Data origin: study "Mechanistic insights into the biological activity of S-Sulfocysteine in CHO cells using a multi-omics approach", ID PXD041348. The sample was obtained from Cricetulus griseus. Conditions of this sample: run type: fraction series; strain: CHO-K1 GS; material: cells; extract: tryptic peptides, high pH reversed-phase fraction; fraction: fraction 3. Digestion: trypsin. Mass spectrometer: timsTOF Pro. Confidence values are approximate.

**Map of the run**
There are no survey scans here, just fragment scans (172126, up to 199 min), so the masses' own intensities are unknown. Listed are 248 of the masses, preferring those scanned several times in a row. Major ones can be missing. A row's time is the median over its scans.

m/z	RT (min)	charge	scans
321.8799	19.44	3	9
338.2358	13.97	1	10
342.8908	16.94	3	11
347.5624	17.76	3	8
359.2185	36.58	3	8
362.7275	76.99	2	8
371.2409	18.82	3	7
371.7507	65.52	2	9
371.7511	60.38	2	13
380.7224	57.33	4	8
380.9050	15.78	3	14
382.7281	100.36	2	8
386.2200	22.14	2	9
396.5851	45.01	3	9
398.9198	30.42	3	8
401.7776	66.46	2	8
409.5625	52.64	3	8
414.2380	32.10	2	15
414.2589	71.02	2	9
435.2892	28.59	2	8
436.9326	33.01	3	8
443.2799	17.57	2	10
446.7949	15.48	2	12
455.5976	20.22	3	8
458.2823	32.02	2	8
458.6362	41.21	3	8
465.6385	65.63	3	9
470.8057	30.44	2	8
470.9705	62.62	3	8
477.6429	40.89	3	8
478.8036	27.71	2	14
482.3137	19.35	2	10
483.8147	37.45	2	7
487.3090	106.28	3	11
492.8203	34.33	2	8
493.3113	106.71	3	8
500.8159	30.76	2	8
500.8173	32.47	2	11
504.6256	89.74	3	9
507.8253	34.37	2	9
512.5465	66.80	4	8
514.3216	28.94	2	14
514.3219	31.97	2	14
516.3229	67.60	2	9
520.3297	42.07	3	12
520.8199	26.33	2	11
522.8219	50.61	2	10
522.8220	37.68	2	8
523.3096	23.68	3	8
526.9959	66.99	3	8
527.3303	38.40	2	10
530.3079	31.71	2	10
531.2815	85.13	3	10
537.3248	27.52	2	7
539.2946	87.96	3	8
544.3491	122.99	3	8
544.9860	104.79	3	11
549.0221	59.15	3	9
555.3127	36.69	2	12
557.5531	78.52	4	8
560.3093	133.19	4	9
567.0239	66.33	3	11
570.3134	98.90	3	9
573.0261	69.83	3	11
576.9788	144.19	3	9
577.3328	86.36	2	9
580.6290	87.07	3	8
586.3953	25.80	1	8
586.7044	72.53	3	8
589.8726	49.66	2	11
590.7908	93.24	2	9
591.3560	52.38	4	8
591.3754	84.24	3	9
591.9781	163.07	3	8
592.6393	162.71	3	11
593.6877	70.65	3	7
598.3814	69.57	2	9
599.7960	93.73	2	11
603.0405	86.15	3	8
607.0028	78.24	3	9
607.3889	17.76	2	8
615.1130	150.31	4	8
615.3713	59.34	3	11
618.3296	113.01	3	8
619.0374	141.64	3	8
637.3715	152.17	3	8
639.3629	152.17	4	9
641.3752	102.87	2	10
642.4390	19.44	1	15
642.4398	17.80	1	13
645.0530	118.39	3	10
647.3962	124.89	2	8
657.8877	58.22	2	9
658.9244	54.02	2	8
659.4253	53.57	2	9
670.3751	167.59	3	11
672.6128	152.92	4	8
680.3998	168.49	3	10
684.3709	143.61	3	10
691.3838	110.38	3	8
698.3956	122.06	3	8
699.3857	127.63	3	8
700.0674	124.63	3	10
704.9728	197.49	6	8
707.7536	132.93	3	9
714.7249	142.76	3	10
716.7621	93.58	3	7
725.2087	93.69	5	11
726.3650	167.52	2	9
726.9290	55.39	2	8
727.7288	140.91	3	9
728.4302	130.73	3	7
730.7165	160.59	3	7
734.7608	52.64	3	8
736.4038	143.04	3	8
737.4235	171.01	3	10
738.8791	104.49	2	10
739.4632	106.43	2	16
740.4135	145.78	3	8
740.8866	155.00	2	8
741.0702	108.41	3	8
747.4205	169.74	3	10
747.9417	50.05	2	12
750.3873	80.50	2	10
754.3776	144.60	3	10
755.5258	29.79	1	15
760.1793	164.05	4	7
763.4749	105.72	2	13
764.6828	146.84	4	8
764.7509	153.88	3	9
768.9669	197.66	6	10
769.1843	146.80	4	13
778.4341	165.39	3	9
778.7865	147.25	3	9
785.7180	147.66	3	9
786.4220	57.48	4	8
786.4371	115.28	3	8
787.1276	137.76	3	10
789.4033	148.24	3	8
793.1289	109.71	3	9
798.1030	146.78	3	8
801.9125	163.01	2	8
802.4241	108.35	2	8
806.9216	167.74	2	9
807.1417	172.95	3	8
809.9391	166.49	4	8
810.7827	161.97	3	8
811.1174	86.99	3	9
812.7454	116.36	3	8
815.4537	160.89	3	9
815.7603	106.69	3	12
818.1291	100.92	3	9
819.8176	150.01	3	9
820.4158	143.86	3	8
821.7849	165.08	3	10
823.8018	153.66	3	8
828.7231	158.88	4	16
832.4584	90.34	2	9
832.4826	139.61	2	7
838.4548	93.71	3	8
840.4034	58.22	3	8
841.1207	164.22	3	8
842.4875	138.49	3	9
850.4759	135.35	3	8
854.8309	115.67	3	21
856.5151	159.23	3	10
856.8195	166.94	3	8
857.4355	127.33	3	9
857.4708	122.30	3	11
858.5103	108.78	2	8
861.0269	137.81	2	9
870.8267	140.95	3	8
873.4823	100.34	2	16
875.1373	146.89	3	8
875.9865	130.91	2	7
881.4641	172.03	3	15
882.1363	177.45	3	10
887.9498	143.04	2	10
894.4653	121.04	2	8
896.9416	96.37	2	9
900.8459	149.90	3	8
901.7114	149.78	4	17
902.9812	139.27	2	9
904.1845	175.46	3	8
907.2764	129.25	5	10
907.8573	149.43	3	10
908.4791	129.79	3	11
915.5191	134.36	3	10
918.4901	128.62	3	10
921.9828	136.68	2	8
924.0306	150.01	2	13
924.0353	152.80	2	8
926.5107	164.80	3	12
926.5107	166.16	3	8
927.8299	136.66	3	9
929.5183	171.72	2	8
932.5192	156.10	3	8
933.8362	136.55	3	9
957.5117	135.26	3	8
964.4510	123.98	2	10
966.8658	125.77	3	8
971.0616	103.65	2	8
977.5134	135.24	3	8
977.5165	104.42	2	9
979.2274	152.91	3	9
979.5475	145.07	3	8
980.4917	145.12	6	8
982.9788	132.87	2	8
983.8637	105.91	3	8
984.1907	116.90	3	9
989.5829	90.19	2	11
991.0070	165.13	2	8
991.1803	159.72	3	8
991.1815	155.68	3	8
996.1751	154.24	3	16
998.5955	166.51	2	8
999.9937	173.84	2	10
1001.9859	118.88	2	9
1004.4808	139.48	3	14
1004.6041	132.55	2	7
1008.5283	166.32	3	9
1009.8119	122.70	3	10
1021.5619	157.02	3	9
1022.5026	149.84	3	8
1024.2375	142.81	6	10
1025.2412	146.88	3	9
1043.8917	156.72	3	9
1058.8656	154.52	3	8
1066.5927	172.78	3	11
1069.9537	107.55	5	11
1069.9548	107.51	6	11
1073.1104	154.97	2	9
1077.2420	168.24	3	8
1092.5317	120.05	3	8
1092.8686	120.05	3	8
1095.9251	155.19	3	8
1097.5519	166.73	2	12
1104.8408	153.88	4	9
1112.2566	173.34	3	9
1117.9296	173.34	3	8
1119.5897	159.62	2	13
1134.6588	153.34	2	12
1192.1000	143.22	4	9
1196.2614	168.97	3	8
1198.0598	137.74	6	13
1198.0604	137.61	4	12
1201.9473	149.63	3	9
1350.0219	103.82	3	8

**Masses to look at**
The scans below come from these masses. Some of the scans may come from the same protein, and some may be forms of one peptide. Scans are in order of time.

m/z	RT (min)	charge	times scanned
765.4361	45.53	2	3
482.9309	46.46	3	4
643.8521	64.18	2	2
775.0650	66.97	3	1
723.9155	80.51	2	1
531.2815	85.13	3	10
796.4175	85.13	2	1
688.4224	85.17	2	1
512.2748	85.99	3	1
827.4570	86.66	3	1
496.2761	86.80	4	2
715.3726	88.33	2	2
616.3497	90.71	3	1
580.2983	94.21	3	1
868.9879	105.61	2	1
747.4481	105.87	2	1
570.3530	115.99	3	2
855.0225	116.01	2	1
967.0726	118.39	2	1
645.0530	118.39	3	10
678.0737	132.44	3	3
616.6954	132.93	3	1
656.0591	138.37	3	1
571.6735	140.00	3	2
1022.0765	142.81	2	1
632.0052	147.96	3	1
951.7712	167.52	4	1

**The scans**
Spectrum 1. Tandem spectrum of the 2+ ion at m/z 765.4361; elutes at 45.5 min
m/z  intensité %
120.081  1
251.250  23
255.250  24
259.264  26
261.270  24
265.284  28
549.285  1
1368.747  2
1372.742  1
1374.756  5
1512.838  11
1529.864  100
ID: [+304.2071]-FNENNRK[+304.2071]
Conf.: 60%
From: Galectin (I79_006244, G3H7B3), if the peptide is right
Peak assignments: 1529.864 -> parent, 120.081 -> Imm-F

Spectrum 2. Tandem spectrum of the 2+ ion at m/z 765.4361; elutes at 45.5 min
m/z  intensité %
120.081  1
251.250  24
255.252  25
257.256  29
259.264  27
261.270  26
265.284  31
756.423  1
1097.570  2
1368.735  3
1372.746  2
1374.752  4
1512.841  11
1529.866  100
ID: [+304.2071]-FNENNRK[+304.2071]
Conf.: 60%
From: Galectin (I79_006244, G3H7B3), if the peptide is right
Peak assignments: 756.423 -> parent-H2O^2, 1529.866 -> parent, 120.081 -> Imm-F

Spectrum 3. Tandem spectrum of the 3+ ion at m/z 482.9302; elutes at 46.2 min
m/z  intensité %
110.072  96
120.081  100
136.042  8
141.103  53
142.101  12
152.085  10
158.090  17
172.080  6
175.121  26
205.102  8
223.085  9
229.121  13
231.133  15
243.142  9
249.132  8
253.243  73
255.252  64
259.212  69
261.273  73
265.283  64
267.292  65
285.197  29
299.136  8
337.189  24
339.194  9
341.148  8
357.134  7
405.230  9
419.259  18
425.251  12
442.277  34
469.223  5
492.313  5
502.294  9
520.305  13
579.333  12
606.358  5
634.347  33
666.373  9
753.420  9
ID: [+304.2071]-NTNFSHPAVR
Conf.: 99%
From: Small ribosomal subunit protein mS29 (Dap3, G3HC35)
Peak assignments: 175.121 -> y1, 442.277 -> y4, 579.333 -> y5, 666.373 -> y6, 419.259 -> b1, 520.305 -> b2, 634.347 -> b3, 158.090 -> y1-NH3, 425.251 -> y4-NH3, 502.294 -> b2-H2O, 492.313 -> a2, 606.358 -> a3, 469.223 -> int FSHP, 110.072 -> Imm-H, 120.081 -> Imm-F

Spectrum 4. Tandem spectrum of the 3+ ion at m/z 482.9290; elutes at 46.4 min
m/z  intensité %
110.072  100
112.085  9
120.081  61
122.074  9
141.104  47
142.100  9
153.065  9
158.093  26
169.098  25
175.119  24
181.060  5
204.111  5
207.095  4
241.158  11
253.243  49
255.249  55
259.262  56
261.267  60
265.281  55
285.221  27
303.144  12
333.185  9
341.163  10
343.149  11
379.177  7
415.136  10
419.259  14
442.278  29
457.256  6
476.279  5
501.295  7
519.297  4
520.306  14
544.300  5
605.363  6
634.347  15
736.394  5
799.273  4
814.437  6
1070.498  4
Same precursor as scan 3 and at about the same time. Shared peaks include scan 3's b1, b2, b3, y1 and y4.
ID: [+304.2071]-NTNFSHPAVR
Conf.: 99%
From: Small ribosomal subunit protein mS29 (Dap3, G3HC35)
Peak assignments: 175.119 -> y1, 442.278 -> y4, 419.259 -> b1, 520.306 -> b2, 634.347 -> b3, 158.093 -> y1-NH3, 110.072 -> Imm-H, 120.081 -> Imm-F

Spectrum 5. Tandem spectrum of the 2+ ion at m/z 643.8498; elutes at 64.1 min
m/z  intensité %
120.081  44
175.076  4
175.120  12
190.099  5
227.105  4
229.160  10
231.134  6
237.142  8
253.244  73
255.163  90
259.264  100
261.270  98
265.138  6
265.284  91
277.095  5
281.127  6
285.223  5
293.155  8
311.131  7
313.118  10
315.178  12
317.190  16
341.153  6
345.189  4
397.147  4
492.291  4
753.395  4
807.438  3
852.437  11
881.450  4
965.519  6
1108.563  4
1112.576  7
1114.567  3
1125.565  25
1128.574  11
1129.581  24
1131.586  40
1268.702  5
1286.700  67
ID: [+304.2071]-TQSSSGLFR
Conf.: 90%
From: Small ribosomal subunit protein mS29 (Dap3, G3HC35)
Peak assignments: 175.120 -> y1, 492.291 -> y4, 753.395 -> y7, 881.450 -> y8, 852.437 -> b6, 965.519 -> b7, 1112.576 -> b8, 1286.700 -> parent, 120.081 -> Imm-F

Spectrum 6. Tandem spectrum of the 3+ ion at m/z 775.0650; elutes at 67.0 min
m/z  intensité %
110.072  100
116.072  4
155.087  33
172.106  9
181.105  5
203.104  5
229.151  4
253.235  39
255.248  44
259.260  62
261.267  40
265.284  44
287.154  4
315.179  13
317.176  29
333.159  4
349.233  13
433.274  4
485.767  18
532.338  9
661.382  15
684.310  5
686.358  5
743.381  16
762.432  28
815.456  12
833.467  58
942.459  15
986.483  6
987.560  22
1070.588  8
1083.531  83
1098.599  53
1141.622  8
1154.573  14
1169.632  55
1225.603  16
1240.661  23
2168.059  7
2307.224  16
ID: [+304.2071]-GAVETAHQAAPGWGAQSPGAR
Conf.: 99%
From: Aldehyde dehydrogenase family 16 member A1 (Aldh16a1, G3I000)
Peak assignments: 686.358 -> y7, 743.381 -> y8, 986.483 -> y10, 1083.531 -> y11, 1154.573 -> y12, 1225.603 -> y13, 433.274 -> b2, 532.338 -> b3, 661.382 -> b4, 762.432 -> b5, 833.467 -> b6, 485.767 -> b7^2, 1098.599 -> b8, 1169.632 -> b9, 1240.661 -> b10, 815.456 -> b6-H2O, 1070.588 -> a8, 1141.622 -> a9, 110.072 -> Imm-H

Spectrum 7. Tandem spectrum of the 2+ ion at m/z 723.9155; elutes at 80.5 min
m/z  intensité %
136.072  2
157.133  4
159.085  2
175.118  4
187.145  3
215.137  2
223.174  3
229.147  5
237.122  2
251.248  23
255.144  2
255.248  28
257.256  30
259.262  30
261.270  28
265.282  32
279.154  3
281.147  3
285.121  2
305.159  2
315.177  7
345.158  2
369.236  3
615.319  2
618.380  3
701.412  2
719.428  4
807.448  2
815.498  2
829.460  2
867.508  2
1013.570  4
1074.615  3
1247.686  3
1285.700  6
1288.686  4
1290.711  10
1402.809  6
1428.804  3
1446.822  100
ID: [+304.2071]-EALTLANGTPR
Conf.: 90%
From: Aldehyde dehydrogenase family 16 member A1 (Aldh16a1, G3I000)
Peak assignments: 175.118 -> y1, 615.319 -> y6, 829.460 -> y8, 1013.570 -> y10, 618.380 -> b3, 719.428 -> b4, 1074.615 -> b8, 255.144 -> y2-NH3, 701.412 -> b4-H2O, 1446.822 -> parent

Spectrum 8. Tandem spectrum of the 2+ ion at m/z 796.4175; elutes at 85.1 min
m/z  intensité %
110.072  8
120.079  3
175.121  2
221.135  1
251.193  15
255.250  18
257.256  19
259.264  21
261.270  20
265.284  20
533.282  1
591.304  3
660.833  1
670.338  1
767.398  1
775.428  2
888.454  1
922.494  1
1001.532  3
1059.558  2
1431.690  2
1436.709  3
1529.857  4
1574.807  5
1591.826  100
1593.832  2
ID: [+304.2071]-GNDIAFHFNPR
Conf.: 90%
From: Galectin (I79_006244, G3H7B3)
Peak assignments: 175.121 -> y1, 533.282 -> y4, 670.338 -> y5, 888.454 -> y7, 1001.532 -> y8, 591.304 -> b3, 775.428 -> b5, 922.494 -> b6, 1059.558 -> b7, 660.833 -> b9^2, 1591.826 -> parent, 110.072 -> Imm-H, 120.079 -> Imm-F

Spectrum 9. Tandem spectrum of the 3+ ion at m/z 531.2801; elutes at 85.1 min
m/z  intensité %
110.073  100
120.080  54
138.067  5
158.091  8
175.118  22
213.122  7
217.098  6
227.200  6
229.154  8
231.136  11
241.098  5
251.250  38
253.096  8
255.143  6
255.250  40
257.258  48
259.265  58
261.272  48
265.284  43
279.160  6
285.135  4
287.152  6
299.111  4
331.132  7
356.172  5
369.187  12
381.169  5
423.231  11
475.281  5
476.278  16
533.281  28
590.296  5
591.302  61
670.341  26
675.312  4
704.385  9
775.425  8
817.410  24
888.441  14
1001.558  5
Same neutral mass as scan 8, at another charge and at about the same time. Recurring here: that scan's b3, b5, y1, y4, y5 and y7.
ID: [+304.2071]-GNDIAFHFNPR
Conf.: 99%
From: Galectin (I79_006244, G3H7B3)
Peak assignments: 175.118 -> y1, 533.281 -> y4, 670.341 -> y5, 817.410 -> y6, 888.441 -> y7, 476.278 -> b2, 591.302 -> b3, 704.385 -> b4, 775.425 -> b5, 158.091 -> y1-NH3, 255.143 -> y2-NH3, 369.187 -> y3-NH3, 285.135 -> int FH, 356.172 -> int AFH, 110.073 -> Imm-H, 120.080 -> Imm-F

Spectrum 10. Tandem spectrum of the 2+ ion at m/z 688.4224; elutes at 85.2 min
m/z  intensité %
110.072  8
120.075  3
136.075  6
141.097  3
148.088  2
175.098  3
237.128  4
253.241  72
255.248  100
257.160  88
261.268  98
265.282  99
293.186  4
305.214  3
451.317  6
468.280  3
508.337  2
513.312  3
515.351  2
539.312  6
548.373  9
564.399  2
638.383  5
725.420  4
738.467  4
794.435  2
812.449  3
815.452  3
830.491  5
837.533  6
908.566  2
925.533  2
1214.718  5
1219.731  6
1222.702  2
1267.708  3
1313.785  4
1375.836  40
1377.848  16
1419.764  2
ID: [+304.2071]-YAVSSIK[+304.2071]
Conf.: 90%
From: Hepatocyte growth factor-regulated tyrosine kinase substrate (Hgs, G3GX75)
Peak assignments: 451.317 -> y1, 564.399 -> y2, 738.467 -> y4, 837.533 -> y5, 908.566 -> y6, 468.280 -> b1, 539.312 -> b2, 638.383 -> b3, 725.420 -> b4, 812.449 -> b5, 925.533 -> b6, 794.435 -> b5-H2O, 1375.836 -> parent, 136.075 -> Imm-Y, 305.214 -> tag ion

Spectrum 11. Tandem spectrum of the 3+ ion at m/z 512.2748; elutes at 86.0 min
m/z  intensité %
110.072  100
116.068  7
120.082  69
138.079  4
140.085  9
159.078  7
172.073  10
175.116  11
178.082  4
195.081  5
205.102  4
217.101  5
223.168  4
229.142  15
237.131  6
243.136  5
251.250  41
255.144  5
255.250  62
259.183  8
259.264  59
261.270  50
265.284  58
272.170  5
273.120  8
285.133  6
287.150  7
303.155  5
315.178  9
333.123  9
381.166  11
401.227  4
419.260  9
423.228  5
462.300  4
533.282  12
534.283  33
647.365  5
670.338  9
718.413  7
Against scan 9, this peptide measures about 57.02 Da lighter. Shared peaks include scan 9's y1, y4 and y5. Moved by the same mass: scan 9's b2 to 419.260 (b1 here), b3 to 534.283 (b2 here), b4 to 647.365 (b3 here), b5 to 718.413 (b4 here).
ID: [+304.2071]-NDIAFHFNPR
Conf.: 99%
From: Galectin (I79_006244, G3H7B3)
Peak assignments: 175.116 -> y1, 272.170 -> y2, 533.282 -> y4, 670.338 -> y5, 419.260 -> b1, 534.283 -> b2, 647.365 -> b3, 718.413 -> b4, 255.144 -> y2-NH3, 110.072 -> Imm-H, 120.082 -> Imm-F

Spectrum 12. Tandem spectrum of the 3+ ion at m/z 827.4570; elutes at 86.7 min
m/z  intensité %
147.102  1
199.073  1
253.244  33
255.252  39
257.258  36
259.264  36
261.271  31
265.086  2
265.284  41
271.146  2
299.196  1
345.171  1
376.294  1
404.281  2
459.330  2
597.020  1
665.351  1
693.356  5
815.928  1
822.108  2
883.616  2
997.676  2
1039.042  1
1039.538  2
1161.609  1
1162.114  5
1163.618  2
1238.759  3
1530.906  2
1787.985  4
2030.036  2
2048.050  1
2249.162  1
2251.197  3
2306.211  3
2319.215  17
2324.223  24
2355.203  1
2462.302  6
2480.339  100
ID: [+304.2071]-VC[+57.0215]EPC[+57.0215]YEQLNK[+304.2071]K[+304.2071]
Conf.: 90%
From: Hepatocyte growth factor-regulated tyrosine kinase substrate (Hgs, G3GX75)
Peak assignments: 883.616 -> y2, 997.676 -> y3, 1530.906 -> y7, 1787.985 -> y9, 1039.042 -> y11^2, 404.281 -> b1, 693.356 -> b3, 2030.036 -> b11, 376.294 -> a1, 665.351 -> a3, 2480.339 -> parent, 1039.538 -> y11^2 M+1

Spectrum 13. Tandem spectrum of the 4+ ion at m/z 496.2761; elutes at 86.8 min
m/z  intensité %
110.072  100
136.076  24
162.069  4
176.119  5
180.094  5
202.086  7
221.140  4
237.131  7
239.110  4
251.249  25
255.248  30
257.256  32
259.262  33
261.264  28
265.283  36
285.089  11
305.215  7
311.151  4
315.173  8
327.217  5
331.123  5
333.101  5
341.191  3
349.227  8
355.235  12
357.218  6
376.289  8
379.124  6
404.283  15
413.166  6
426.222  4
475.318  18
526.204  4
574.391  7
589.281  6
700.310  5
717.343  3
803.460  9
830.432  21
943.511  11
ID: [+304.2071]-VAVNDVHLLQYNHR
Conf.: 99%
From: Galectin (I79_006244, G3H7B3)
Peak assignments: 426.222 -> y3, 589.281 -> y4, 717.343 -> y5, 830.432 -> y6, 943.511 -> y7, 315.173 -> y7^3, 404.283 -> b1, 475.318 -> b2, 574.391 -> b3, 803.460 -> b5, 700.310 -> y5-NH3, 376.289 -> a1, 355.235 -> int LLQ, 110.072 -> Imm-H, 136.076 -> Imm-Y, 305.215 -> tag ion

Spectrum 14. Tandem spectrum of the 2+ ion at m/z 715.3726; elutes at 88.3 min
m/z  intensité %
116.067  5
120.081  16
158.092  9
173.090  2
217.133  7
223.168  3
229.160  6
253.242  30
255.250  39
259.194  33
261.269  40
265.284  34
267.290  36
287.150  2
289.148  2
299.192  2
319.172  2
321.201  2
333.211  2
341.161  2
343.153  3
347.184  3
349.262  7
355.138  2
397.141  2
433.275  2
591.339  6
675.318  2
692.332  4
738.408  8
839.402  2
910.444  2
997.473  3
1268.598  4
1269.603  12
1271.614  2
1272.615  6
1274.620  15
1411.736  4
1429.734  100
ID: [+304.2071]-QSAFPFESGR
Conf.: 85%
From: Galectin (I79_006244, G3H7B3)
Peak assignments: 319.172 -> y3, 692.332 -> y6, 839.402 -> y7, 910.444 -> y8, 997.473 -> y9, 433.275 -> b1, 591.339 -> b3, 738.408 -> b4, 158.092 -> y1-NH3, 675.318 -> y6-NH3, 1429.734 -> parent, 120.081 -> Imm-F

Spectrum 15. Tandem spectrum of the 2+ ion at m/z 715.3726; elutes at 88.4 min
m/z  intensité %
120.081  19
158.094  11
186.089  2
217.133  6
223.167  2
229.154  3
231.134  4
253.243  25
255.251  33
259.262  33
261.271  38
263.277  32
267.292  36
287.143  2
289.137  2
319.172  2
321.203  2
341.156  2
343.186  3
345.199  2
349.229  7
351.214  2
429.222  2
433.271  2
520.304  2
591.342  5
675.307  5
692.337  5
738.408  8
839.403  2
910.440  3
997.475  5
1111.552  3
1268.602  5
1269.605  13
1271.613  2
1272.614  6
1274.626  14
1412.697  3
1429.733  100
Same precursor as scan 14 and at about the same time. Recurring here: that scan's b1, b3, b4, y3, y6, y7, y8 and y9.
ID: [+304.2071]-QSAFPFESGR
Conf.: 85%
From: Galectin (I79_006244, G3H7B3)
Peak assignments: 319.172 -> y3, 692.337 -> y6, 839.403 -> y7, 910.440 -> y8, 997.475 -> y9, 433.271 -> b1, 520.304 -> b2, 591.342 -> b3, 738.408 -> b4, 158.094 -> y1-NH3, 289.137 -> y5-H2O^2, 675.307 -> y6-NH3, 1429.733 -> parent, 120.081 -> Imm-F

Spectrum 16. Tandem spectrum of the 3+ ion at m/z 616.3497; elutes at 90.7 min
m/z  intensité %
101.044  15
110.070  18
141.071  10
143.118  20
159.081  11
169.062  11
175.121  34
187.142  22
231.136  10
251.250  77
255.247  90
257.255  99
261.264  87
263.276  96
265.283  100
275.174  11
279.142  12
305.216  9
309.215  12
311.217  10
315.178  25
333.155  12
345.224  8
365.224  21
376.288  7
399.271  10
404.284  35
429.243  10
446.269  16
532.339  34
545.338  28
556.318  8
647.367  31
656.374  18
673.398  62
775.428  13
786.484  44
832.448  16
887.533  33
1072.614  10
ID: [+304.2071]-VQDQGQTLQVTGLR
Conf.: 99%
From: Aldehyde dehydrogenase family 16 member A1 (Aldh16a1, G3I000)
Peak assignments: 175.121 -> y1, 345.224 -> y3, 446.269 -> y4, 545.338 -> y5, 673.398 -> y6, 786.484 -> y7, 887.533 -> y8, 1072.614 -> y10, 404.284 -> b1, 532.339 -> b2, 647.367 -> b3, 775.428 -> b4, 832.448 -> b5, 429.243 -> y4-NH3, 656.374 -> y6-NH3, 376.288 -> a1, 305.216 -> tag ion

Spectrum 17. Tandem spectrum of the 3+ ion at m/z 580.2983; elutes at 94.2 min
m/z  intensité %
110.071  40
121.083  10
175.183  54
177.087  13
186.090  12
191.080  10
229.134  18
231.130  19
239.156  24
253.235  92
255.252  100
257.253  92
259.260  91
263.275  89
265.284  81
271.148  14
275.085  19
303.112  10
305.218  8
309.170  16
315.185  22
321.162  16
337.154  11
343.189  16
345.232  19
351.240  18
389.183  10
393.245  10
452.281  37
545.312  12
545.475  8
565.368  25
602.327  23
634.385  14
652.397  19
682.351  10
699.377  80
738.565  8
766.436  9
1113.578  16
ID: [+304.2071]-FLSNC[+57.0215]NPGQLER
Conf.: 99%
From: Small ribosomal subunit protein mS29 (Dap3, G3HC35)
Peak assignments: 545.312 -> y4, 602.327 -> y5, 699.377 -> y6, 452.281 -> b1, 565.368 -> b2, 652.397 -> b3, 766.436 -> b4, 682.351 -> y6-NH3, 634.385 -> b3-H2O

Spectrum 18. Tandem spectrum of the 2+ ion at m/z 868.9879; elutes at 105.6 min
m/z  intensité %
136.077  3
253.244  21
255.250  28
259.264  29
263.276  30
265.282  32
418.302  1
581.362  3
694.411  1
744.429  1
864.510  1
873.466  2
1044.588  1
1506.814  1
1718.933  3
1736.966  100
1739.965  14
ID: [+304.2071]-LYYEGLQDK[+304.2071]
Conf.: 90%
From: Hepatocyte growth factor-regulated tyrosine kinase substrate (Hgs, G3GX75)
Peak assignments: 694.411 -> y3, 864.510 -> y5, 418.302 -> b1, 581.362 -> b2, 744.429 -> b3, 873.466 -> b4, 1736.966 -> parent, 136.077 -> Imm-Y

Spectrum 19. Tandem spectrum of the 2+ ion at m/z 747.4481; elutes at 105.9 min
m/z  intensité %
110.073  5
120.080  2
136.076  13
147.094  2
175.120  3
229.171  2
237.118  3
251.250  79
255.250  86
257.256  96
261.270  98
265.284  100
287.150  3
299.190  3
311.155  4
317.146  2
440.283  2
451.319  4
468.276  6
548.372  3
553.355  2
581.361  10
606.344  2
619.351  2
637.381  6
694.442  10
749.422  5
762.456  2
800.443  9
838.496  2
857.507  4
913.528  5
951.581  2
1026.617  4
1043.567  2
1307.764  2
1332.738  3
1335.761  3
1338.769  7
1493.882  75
ID: [+304.2071]-YLLYGEK[+304.2071]
Conf.: 90%
From: Small ribosomal subunit protein mS29 (Dap3, G3HC35)
Peak assignments: 451.319 -> y1, 637.381 -> y3, 800.443 -> y4, 913.528 -> y5, 1026.617 -> y6, 468.276 -> b1, 581.361 -> b2, 694.442 -> b3, 857.507 -> b4, 1043.567 -> b6, 440.283 -> a1, 1493.882 -> parent, 136.076 -> Imm-Y

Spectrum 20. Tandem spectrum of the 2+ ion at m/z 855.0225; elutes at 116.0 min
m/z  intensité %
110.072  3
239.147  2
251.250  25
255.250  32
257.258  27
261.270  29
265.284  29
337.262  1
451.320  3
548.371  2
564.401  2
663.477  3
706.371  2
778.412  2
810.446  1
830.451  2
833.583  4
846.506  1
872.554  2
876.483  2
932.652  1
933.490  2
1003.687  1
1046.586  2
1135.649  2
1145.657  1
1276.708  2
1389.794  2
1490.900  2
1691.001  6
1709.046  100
ID: [+304.2071]-NATDAVGIVLK[+304.2071]
Conf.: 90%
From: Small ribosomal subunit protein mS29 (Dap3, G3HC35)
Peak assignments: 451.320 -> y1, 564.401 -> y2, 663.477 -> y3, 833.583 -> y5, 932.652 -> y6, 1003.687 -> y7, 706.371 -> b4, 876.483 -> b6, 933.490 -> b7, 1046.586 -> b8, 1145.657 -> b9, 846.506 -> parent-NH3^2, 1709.046 -> parent

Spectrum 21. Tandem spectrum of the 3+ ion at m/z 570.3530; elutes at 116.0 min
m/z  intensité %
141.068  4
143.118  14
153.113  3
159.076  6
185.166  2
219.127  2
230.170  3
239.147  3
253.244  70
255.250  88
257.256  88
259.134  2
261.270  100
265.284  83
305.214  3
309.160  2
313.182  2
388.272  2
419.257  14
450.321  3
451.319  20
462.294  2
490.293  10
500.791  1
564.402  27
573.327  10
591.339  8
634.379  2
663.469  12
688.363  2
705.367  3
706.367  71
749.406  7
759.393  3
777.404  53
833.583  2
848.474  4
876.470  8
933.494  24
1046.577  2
Same neutral mass as scan 20, in a different charge state and at about the same time. The peaks in common include that scan's b4, b6, b7, b8, y1, y2, y3 and y5.
ID: [+304.2071]-NATDAVGIVLK[+304.2071]
Conf.: 99%
From: Small ribosomal subunit protein mS29 (Dap3, G3HC35)
Peak assignments: 451.319 -> y1, 564.402 -> y2, 663.469 -> y3, 833.583 -> y5, 419.257 -> b1, 490.293 -> b2, 591.339 -> b3, 706.367 -> b4, 777.404 -> b5, 876.470 -> b6, 933.494 -> b7, 1046.577 -> b8, 573.327 -> b3-H2O, 688.363 -> b4-H2O, 759.393 -> b5-H2O, 462.294 -> a2, 749.406 -> a5, 848.474 -> a6, 305.214 -> tag ion

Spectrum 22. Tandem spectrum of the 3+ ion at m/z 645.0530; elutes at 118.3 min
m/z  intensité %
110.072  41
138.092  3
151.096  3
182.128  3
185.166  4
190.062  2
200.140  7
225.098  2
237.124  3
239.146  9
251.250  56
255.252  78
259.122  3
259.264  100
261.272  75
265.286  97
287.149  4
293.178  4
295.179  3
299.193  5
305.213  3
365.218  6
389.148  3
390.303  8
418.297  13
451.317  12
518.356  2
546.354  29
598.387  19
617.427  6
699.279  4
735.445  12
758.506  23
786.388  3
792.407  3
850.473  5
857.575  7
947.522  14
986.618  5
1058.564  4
ID: [+304.2071]-IQVLVEPDHFK[+304.2071]
Conf.: 99%
From: Galectin (I79_006244, G3H7B3)
Peak assignments: 451.317 -> y1, 598.387 -> y2, 735.445 -> y3, 850.473 -> y4, 947.522 -> y5, 418.297 -> b1, 546.354 -> b2, 758.506 -> b4, 857.575 -> b5, 986.618 -> b6, 1058.564 -> y6-H2O, 390.303 -> a1, 518.356 -> a2, 617.427 -> a3, 110.072 -> Imm-H, 305.213 -> tag ion

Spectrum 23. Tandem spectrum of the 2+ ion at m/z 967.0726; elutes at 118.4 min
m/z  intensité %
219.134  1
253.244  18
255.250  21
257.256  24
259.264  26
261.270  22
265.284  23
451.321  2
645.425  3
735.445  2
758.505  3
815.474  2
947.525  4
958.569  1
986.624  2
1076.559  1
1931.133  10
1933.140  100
The same neutral mass as scan 22, at another charge and at about the same time. Recurring here: that scan's b4, b6, y1, y3 and y5.
ID: [+304.2071]-IQVLVEPDHFK[+304.2071]
Conf.: 90%
From: Galectin (I79_006244, G3H7B3)
Peak assignments: 451.321 -> y1, 735.445 -> y3, 947.525 -> y5, 1076.559 -> y6, 645.425 -> b3, 758.505 -> b4, 986.624 -> b6, 958.569 -> parent-NH3^2, 1933.140 -> parent

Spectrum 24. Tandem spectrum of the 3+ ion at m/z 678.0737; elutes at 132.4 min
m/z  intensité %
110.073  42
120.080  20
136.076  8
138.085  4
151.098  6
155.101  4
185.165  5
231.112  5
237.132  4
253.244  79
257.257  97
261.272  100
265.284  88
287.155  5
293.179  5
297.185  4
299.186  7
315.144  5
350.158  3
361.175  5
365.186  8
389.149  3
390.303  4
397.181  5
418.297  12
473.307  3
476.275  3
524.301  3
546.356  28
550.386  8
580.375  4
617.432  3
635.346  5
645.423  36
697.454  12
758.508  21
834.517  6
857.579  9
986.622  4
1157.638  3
Against scan 22, the neutral mass is about 99.06 Da heavier. Shared peaks include that scan's b1, b2, b4, b5 and b6. Shifted by that mass: that scan's y1 to 550.386 (y2 here), y2 to 697.454 (y3 here), y3 to 834.517 (y4 here).
ID: [+304.2071]-IQVLVEPDHFK[+304.2071]V
Conf.: 99%
From: Galectin (I79_006244, G3H7B3)
Peak assignments: 550.386 -> y2, 697.454 -> y3, 834.517 -> y4, 418.297 -> b1, 546.356 -> b2, 645.423 -> b3, 758.508 -> b4, 857.579 -> b5, 986.622 -> b6, 1157.638 -> y7-H2O, 390.303 -> a1, 617.432 -> a3, 110.073 -> Imm-H, 120.080 -> Imm-F

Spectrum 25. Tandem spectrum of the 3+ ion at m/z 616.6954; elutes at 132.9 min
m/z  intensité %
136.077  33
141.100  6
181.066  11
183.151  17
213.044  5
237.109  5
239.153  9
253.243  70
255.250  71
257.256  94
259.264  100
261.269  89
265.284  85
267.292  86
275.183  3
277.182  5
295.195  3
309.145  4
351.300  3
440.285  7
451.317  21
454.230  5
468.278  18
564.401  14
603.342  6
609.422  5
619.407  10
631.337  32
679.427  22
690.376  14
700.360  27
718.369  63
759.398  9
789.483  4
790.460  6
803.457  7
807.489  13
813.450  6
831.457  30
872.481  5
ID: [+304.2071]-YYSIPLQDLK[+304.2071]
Conf.: 99%
From: Small ribosomal subunit protein mS29 (Dap3, G3HC35)
Peak assignments: 451.317 -> y1, 564.401 -> y2, 679.427 -> y3, 807.489 -> y4, 468.278 -> b1, 631.337 -> b2, 718.369 -> b3, 831.457 -> b4, 790.460 -> y4-NH3, 700.360 -> b3-H2O, 813.450 -> b4-H2O, 440.285 -> a1, 603.342 -> a2, 690.376 -> a3, 803.457 -> a4, 454.230 -> int PLQD, 136.077 -> Imm-Y

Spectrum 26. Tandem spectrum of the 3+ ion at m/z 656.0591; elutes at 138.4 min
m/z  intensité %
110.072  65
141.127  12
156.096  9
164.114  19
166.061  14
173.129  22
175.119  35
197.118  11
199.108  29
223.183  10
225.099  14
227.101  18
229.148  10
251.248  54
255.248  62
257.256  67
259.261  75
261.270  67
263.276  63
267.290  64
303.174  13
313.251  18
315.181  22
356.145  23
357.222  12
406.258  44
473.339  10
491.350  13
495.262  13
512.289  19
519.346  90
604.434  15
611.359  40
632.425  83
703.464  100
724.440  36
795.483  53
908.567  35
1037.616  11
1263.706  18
ID: [+304.2071]-TLIAPEELALVHSLR
Conf.: 99%
From: Small ribosomal subunit protein mS29 (Dap3, G3HC35)
Peak assignments: 175.119 -> y1, 512.289 -> y4, 611.359 -> y5, 724.440 -> y6, 795.483 -> y7, 908.567 -> y8, 1037.616 -> y9, 1263.706 -> y11, 406.258 -> b1, 519.346 -> b2, 632.425 -> b3, 703.464 -> b4, 357.222 -> y3-H2O, 495.262 -> y4-NH3, 491.350 -> a2, 604.434 -> a3, 199.108 -> int PE-CO, 225.099 -> int HS, 227.101 -> int PE, 356.145 -> int PEE, 110.072 -> Imm-H

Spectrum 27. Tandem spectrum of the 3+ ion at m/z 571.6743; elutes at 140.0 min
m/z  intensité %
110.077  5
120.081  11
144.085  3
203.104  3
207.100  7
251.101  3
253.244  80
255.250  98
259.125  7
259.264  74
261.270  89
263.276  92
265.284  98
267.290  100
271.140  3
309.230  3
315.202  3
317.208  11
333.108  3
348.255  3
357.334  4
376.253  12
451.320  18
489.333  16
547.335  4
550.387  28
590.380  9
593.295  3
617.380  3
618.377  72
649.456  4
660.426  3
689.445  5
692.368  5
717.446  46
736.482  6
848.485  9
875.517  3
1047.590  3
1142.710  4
ID: [+304.2071]-ALEVMESVVK[+304.2071]
Conf.: 99%
From: Hepatocyte growth factor-regulated tyrosine kinase substrate (Hgs, G3GX75)
Peak assignments: 451.320 -> y1, 550.387 -> y2, 649.456 -> y3, 736.482 -> y4, 376.253 -> b1, 489.333 -> b2, 618.377 -> b3, 717.446 -> b4, 848.485 -> b5, 348.255 -> a1, 590.380 -> a3

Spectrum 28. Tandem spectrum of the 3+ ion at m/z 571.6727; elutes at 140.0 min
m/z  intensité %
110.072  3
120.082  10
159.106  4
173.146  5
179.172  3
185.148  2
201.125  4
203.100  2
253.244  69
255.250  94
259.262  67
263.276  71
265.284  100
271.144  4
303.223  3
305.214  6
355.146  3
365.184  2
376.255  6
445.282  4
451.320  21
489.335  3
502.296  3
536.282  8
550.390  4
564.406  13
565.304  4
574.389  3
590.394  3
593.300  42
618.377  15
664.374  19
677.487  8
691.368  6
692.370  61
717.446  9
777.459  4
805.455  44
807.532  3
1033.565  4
The same precursor as scan 27 and at about the same time. Shared peaks include that scan's b1, b2, b3, b4, y1 and y2.
ID: [+304.2071]-ALEVMESVVK[+304.2071]
Conf.: 65%
From: Hepatocyte growth factor-regulated tyrosine kinase substrate (Hgs, G3GX75), if the peptide is right
Peak assignments: 451.320 -> y1, 550.390 -> y2, 376.255 -> b1, 489.335 -> b2, 618.377 -> b3, 717.446 -> b4, 305.214 -> tag ion

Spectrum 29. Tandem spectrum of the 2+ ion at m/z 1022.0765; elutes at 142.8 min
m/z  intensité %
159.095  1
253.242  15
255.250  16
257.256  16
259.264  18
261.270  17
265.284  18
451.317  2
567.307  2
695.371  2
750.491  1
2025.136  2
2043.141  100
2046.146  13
ID: [+304.2071]-FDQPLEASTWLK[+304.2071]
Conf.: 90%
From: Small ribosomal subunit protein mS29 (Dap3, G3HC35)
Peak assignments: 451.317 -> y1, 750.491 -> y3, 567.307 -> b2, 695.371 -> b3, 2043.141 -> parent

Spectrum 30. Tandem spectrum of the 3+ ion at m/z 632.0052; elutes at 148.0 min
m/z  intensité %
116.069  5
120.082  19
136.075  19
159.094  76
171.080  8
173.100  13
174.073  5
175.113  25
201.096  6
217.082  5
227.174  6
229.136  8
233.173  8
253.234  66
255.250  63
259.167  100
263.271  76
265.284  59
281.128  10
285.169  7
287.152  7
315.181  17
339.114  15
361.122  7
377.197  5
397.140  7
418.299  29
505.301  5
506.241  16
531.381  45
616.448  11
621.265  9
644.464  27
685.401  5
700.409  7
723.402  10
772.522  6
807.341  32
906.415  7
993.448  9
ID: [+304.2071]-LLIQESVWDEAMR
Conf.: 99%
From: Aldehyde dehydrogenase family 16 member A1 (Aldh16a1, G3I000)
Peak assignments: 377.197 -> y3, 506.241 -> y4, 621.265 -> y5, 807.341 -> y6, 906.415 -> y7, 993.448 -> y8, 418.299 -> b1, 531.381 -> b2, 644.464 -> b3, 772.522 -> b4, 159.094 -> Imm-W

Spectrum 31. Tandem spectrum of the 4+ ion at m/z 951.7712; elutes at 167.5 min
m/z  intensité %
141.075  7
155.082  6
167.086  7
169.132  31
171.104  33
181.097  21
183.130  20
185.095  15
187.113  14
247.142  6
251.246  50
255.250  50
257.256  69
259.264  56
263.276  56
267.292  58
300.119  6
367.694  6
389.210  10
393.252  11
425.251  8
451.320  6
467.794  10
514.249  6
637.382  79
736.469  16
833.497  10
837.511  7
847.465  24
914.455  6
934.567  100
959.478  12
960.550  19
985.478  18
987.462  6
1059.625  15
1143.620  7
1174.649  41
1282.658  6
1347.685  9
ID: [+304.2071]-GMSGPILVDPPTTTISTDAPVTTDVVPTVWK[+304.2071]
Conf.: 90%
From: Sulfhydryl oxidase (I79_006318, G3H7I6)
Peak assignments: 451.320 -> y1, 736.469 -> y3, 837.511 -> y4, 934.567 -> y5, 467.794 -> y5^2, 847.465 -> b6, 960.550 -> b7, 1059.625 -> b8, 1174.649 -> b9, 514.249 -> int PVTTD

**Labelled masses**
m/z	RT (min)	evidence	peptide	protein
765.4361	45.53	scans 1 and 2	[+304.2071]-FNENNRK[+304.2071] (uncertain)	Galectin (G3H7B3), if the peptide is right
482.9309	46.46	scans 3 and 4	[+304.2071]-NTNFSHPAVR	Dap3
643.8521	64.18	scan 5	[+304.2071]-TQSSSGLFR	Dap3
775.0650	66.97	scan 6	[+304.2071]-GAVETAHQAAPGWGAQSPGAR	Aldh16a1
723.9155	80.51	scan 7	[+304.2071]-EALTLANGTPR	Aldh16a1
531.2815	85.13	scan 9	[+304.2071]-GNDIAFHFNPR	Galectin (G3H7B3)
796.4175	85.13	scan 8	[+304.2071]-GNDIAFHFNPR	Galectin (G3H7B3)
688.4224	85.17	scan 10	[+304.2071]-YAVSSIK[+304.2071]	Hgs
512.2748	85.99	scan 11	[+304.2071]-NDIAFHFNPR	Galectin (G3H7B3)
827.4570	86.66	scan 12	[+304.2071]-VC[+57.0215]EPC[+57.0215]YEQLNK[+304.2071]K[+304.2071]	Hgs
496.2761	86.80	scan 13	[+304.2071]-VAVNDVHLLQYNHR	Galectin (G3H7B3)
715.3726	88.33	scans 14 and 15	[+304.2071]-QSAFPFESGR	Galectin (G3H7B3)
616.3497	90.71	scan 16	[+304.2071]-VQDQGQTLQVTGLR	Aldh16a1
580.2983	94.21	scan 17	[+304.2071]-FLSNC[+57.0215]NPGQLER	Dap3
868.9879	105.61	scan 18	[+304.2071]-LYYEGLQDK[+304.2071]	Hgs
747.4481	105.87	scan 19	[+304.2071]-YLLYGEK[+304.2071]	Dap3
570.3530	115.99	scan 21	[+304.2071]-NATDAVGIVLK[+304.2071]	Dap3
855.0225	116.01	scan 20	[+304.2071]-NATDAVGIVLK[+304.2071]	Dap3
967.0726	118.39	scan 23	[+304.2071]-IQVLVEPDHFK[+304.2071]	Galectin (G3H7B3)
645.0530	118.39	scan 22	[+304.2071]-IQVLVEPDHFK[+304.2071]	Galectin (G3H7B3)
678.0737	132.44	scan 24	[+304.2071]-IQVLVEPDHFK[+304.2071]V	Galectin (G3H7B3)
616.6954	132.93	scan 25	[+304.2071]-YYSIPLQDLK[+304.2071]	Dap3
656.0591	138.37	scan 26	[+304.2071]-TLIAPEELALVHSLR	Dap3
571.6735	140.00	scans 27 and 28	[+304.2071]-ALEVMESVVK[+304.2071]	Hgs
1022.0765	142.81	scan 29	[+304.2071]-FDQPLEASTWLK[+304.2071]	Dap3
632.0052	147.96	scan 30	[+304.2071]-LLIQESVWDEAMR	Aldh16a1
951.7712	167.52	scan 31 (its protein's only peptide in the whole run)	[+304.2071]-GMSGPILVDPPTTTISTDAPVTTDVVPTVWK[+304.2071]	Sulfhydryl oxidase (G3H7I6) (rests on one peptide)

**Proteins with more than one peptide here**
- Scans 3, 4, 5, 17, 19, 20, 21, 25, 26 and 29: 8 peptides of Small ribosomal subunit protein mS29 (Dap3, G3HC35). These scans cover residues 60-69, 107-123, 171-182, 228-238, 242-250, 273-287 and 375-386 of its 391 residues.
- Scans 6, 7, 16 and 30: 4 peptides of Aldehyde dehydrogenase family 16 member A1 (Aldh16a1, G3I000). These scans cover residues 309-321, 414-424, 568-588 and 638-651 of its 802 residues.
- Scans 8, 9, 11, 13, 14, 15, 22, 23 and 24: 6 peptides of Galectin (I79_006244, G3H7B3). These scans cover residues 183-193, 218-227 and 231-255 of its 281 residues. Scans 1 and 2 may belong here too.
- Scans 10, 12, 18 and 27: 4 peptides of Hepatocyte growth factor-regulated tyrosine kinase substrate (Hgs, G3GX75). These scans cover residues 44-50, 64-73, 211-222 and 464-472 of its 776 residues. Scan 28 may belong here too.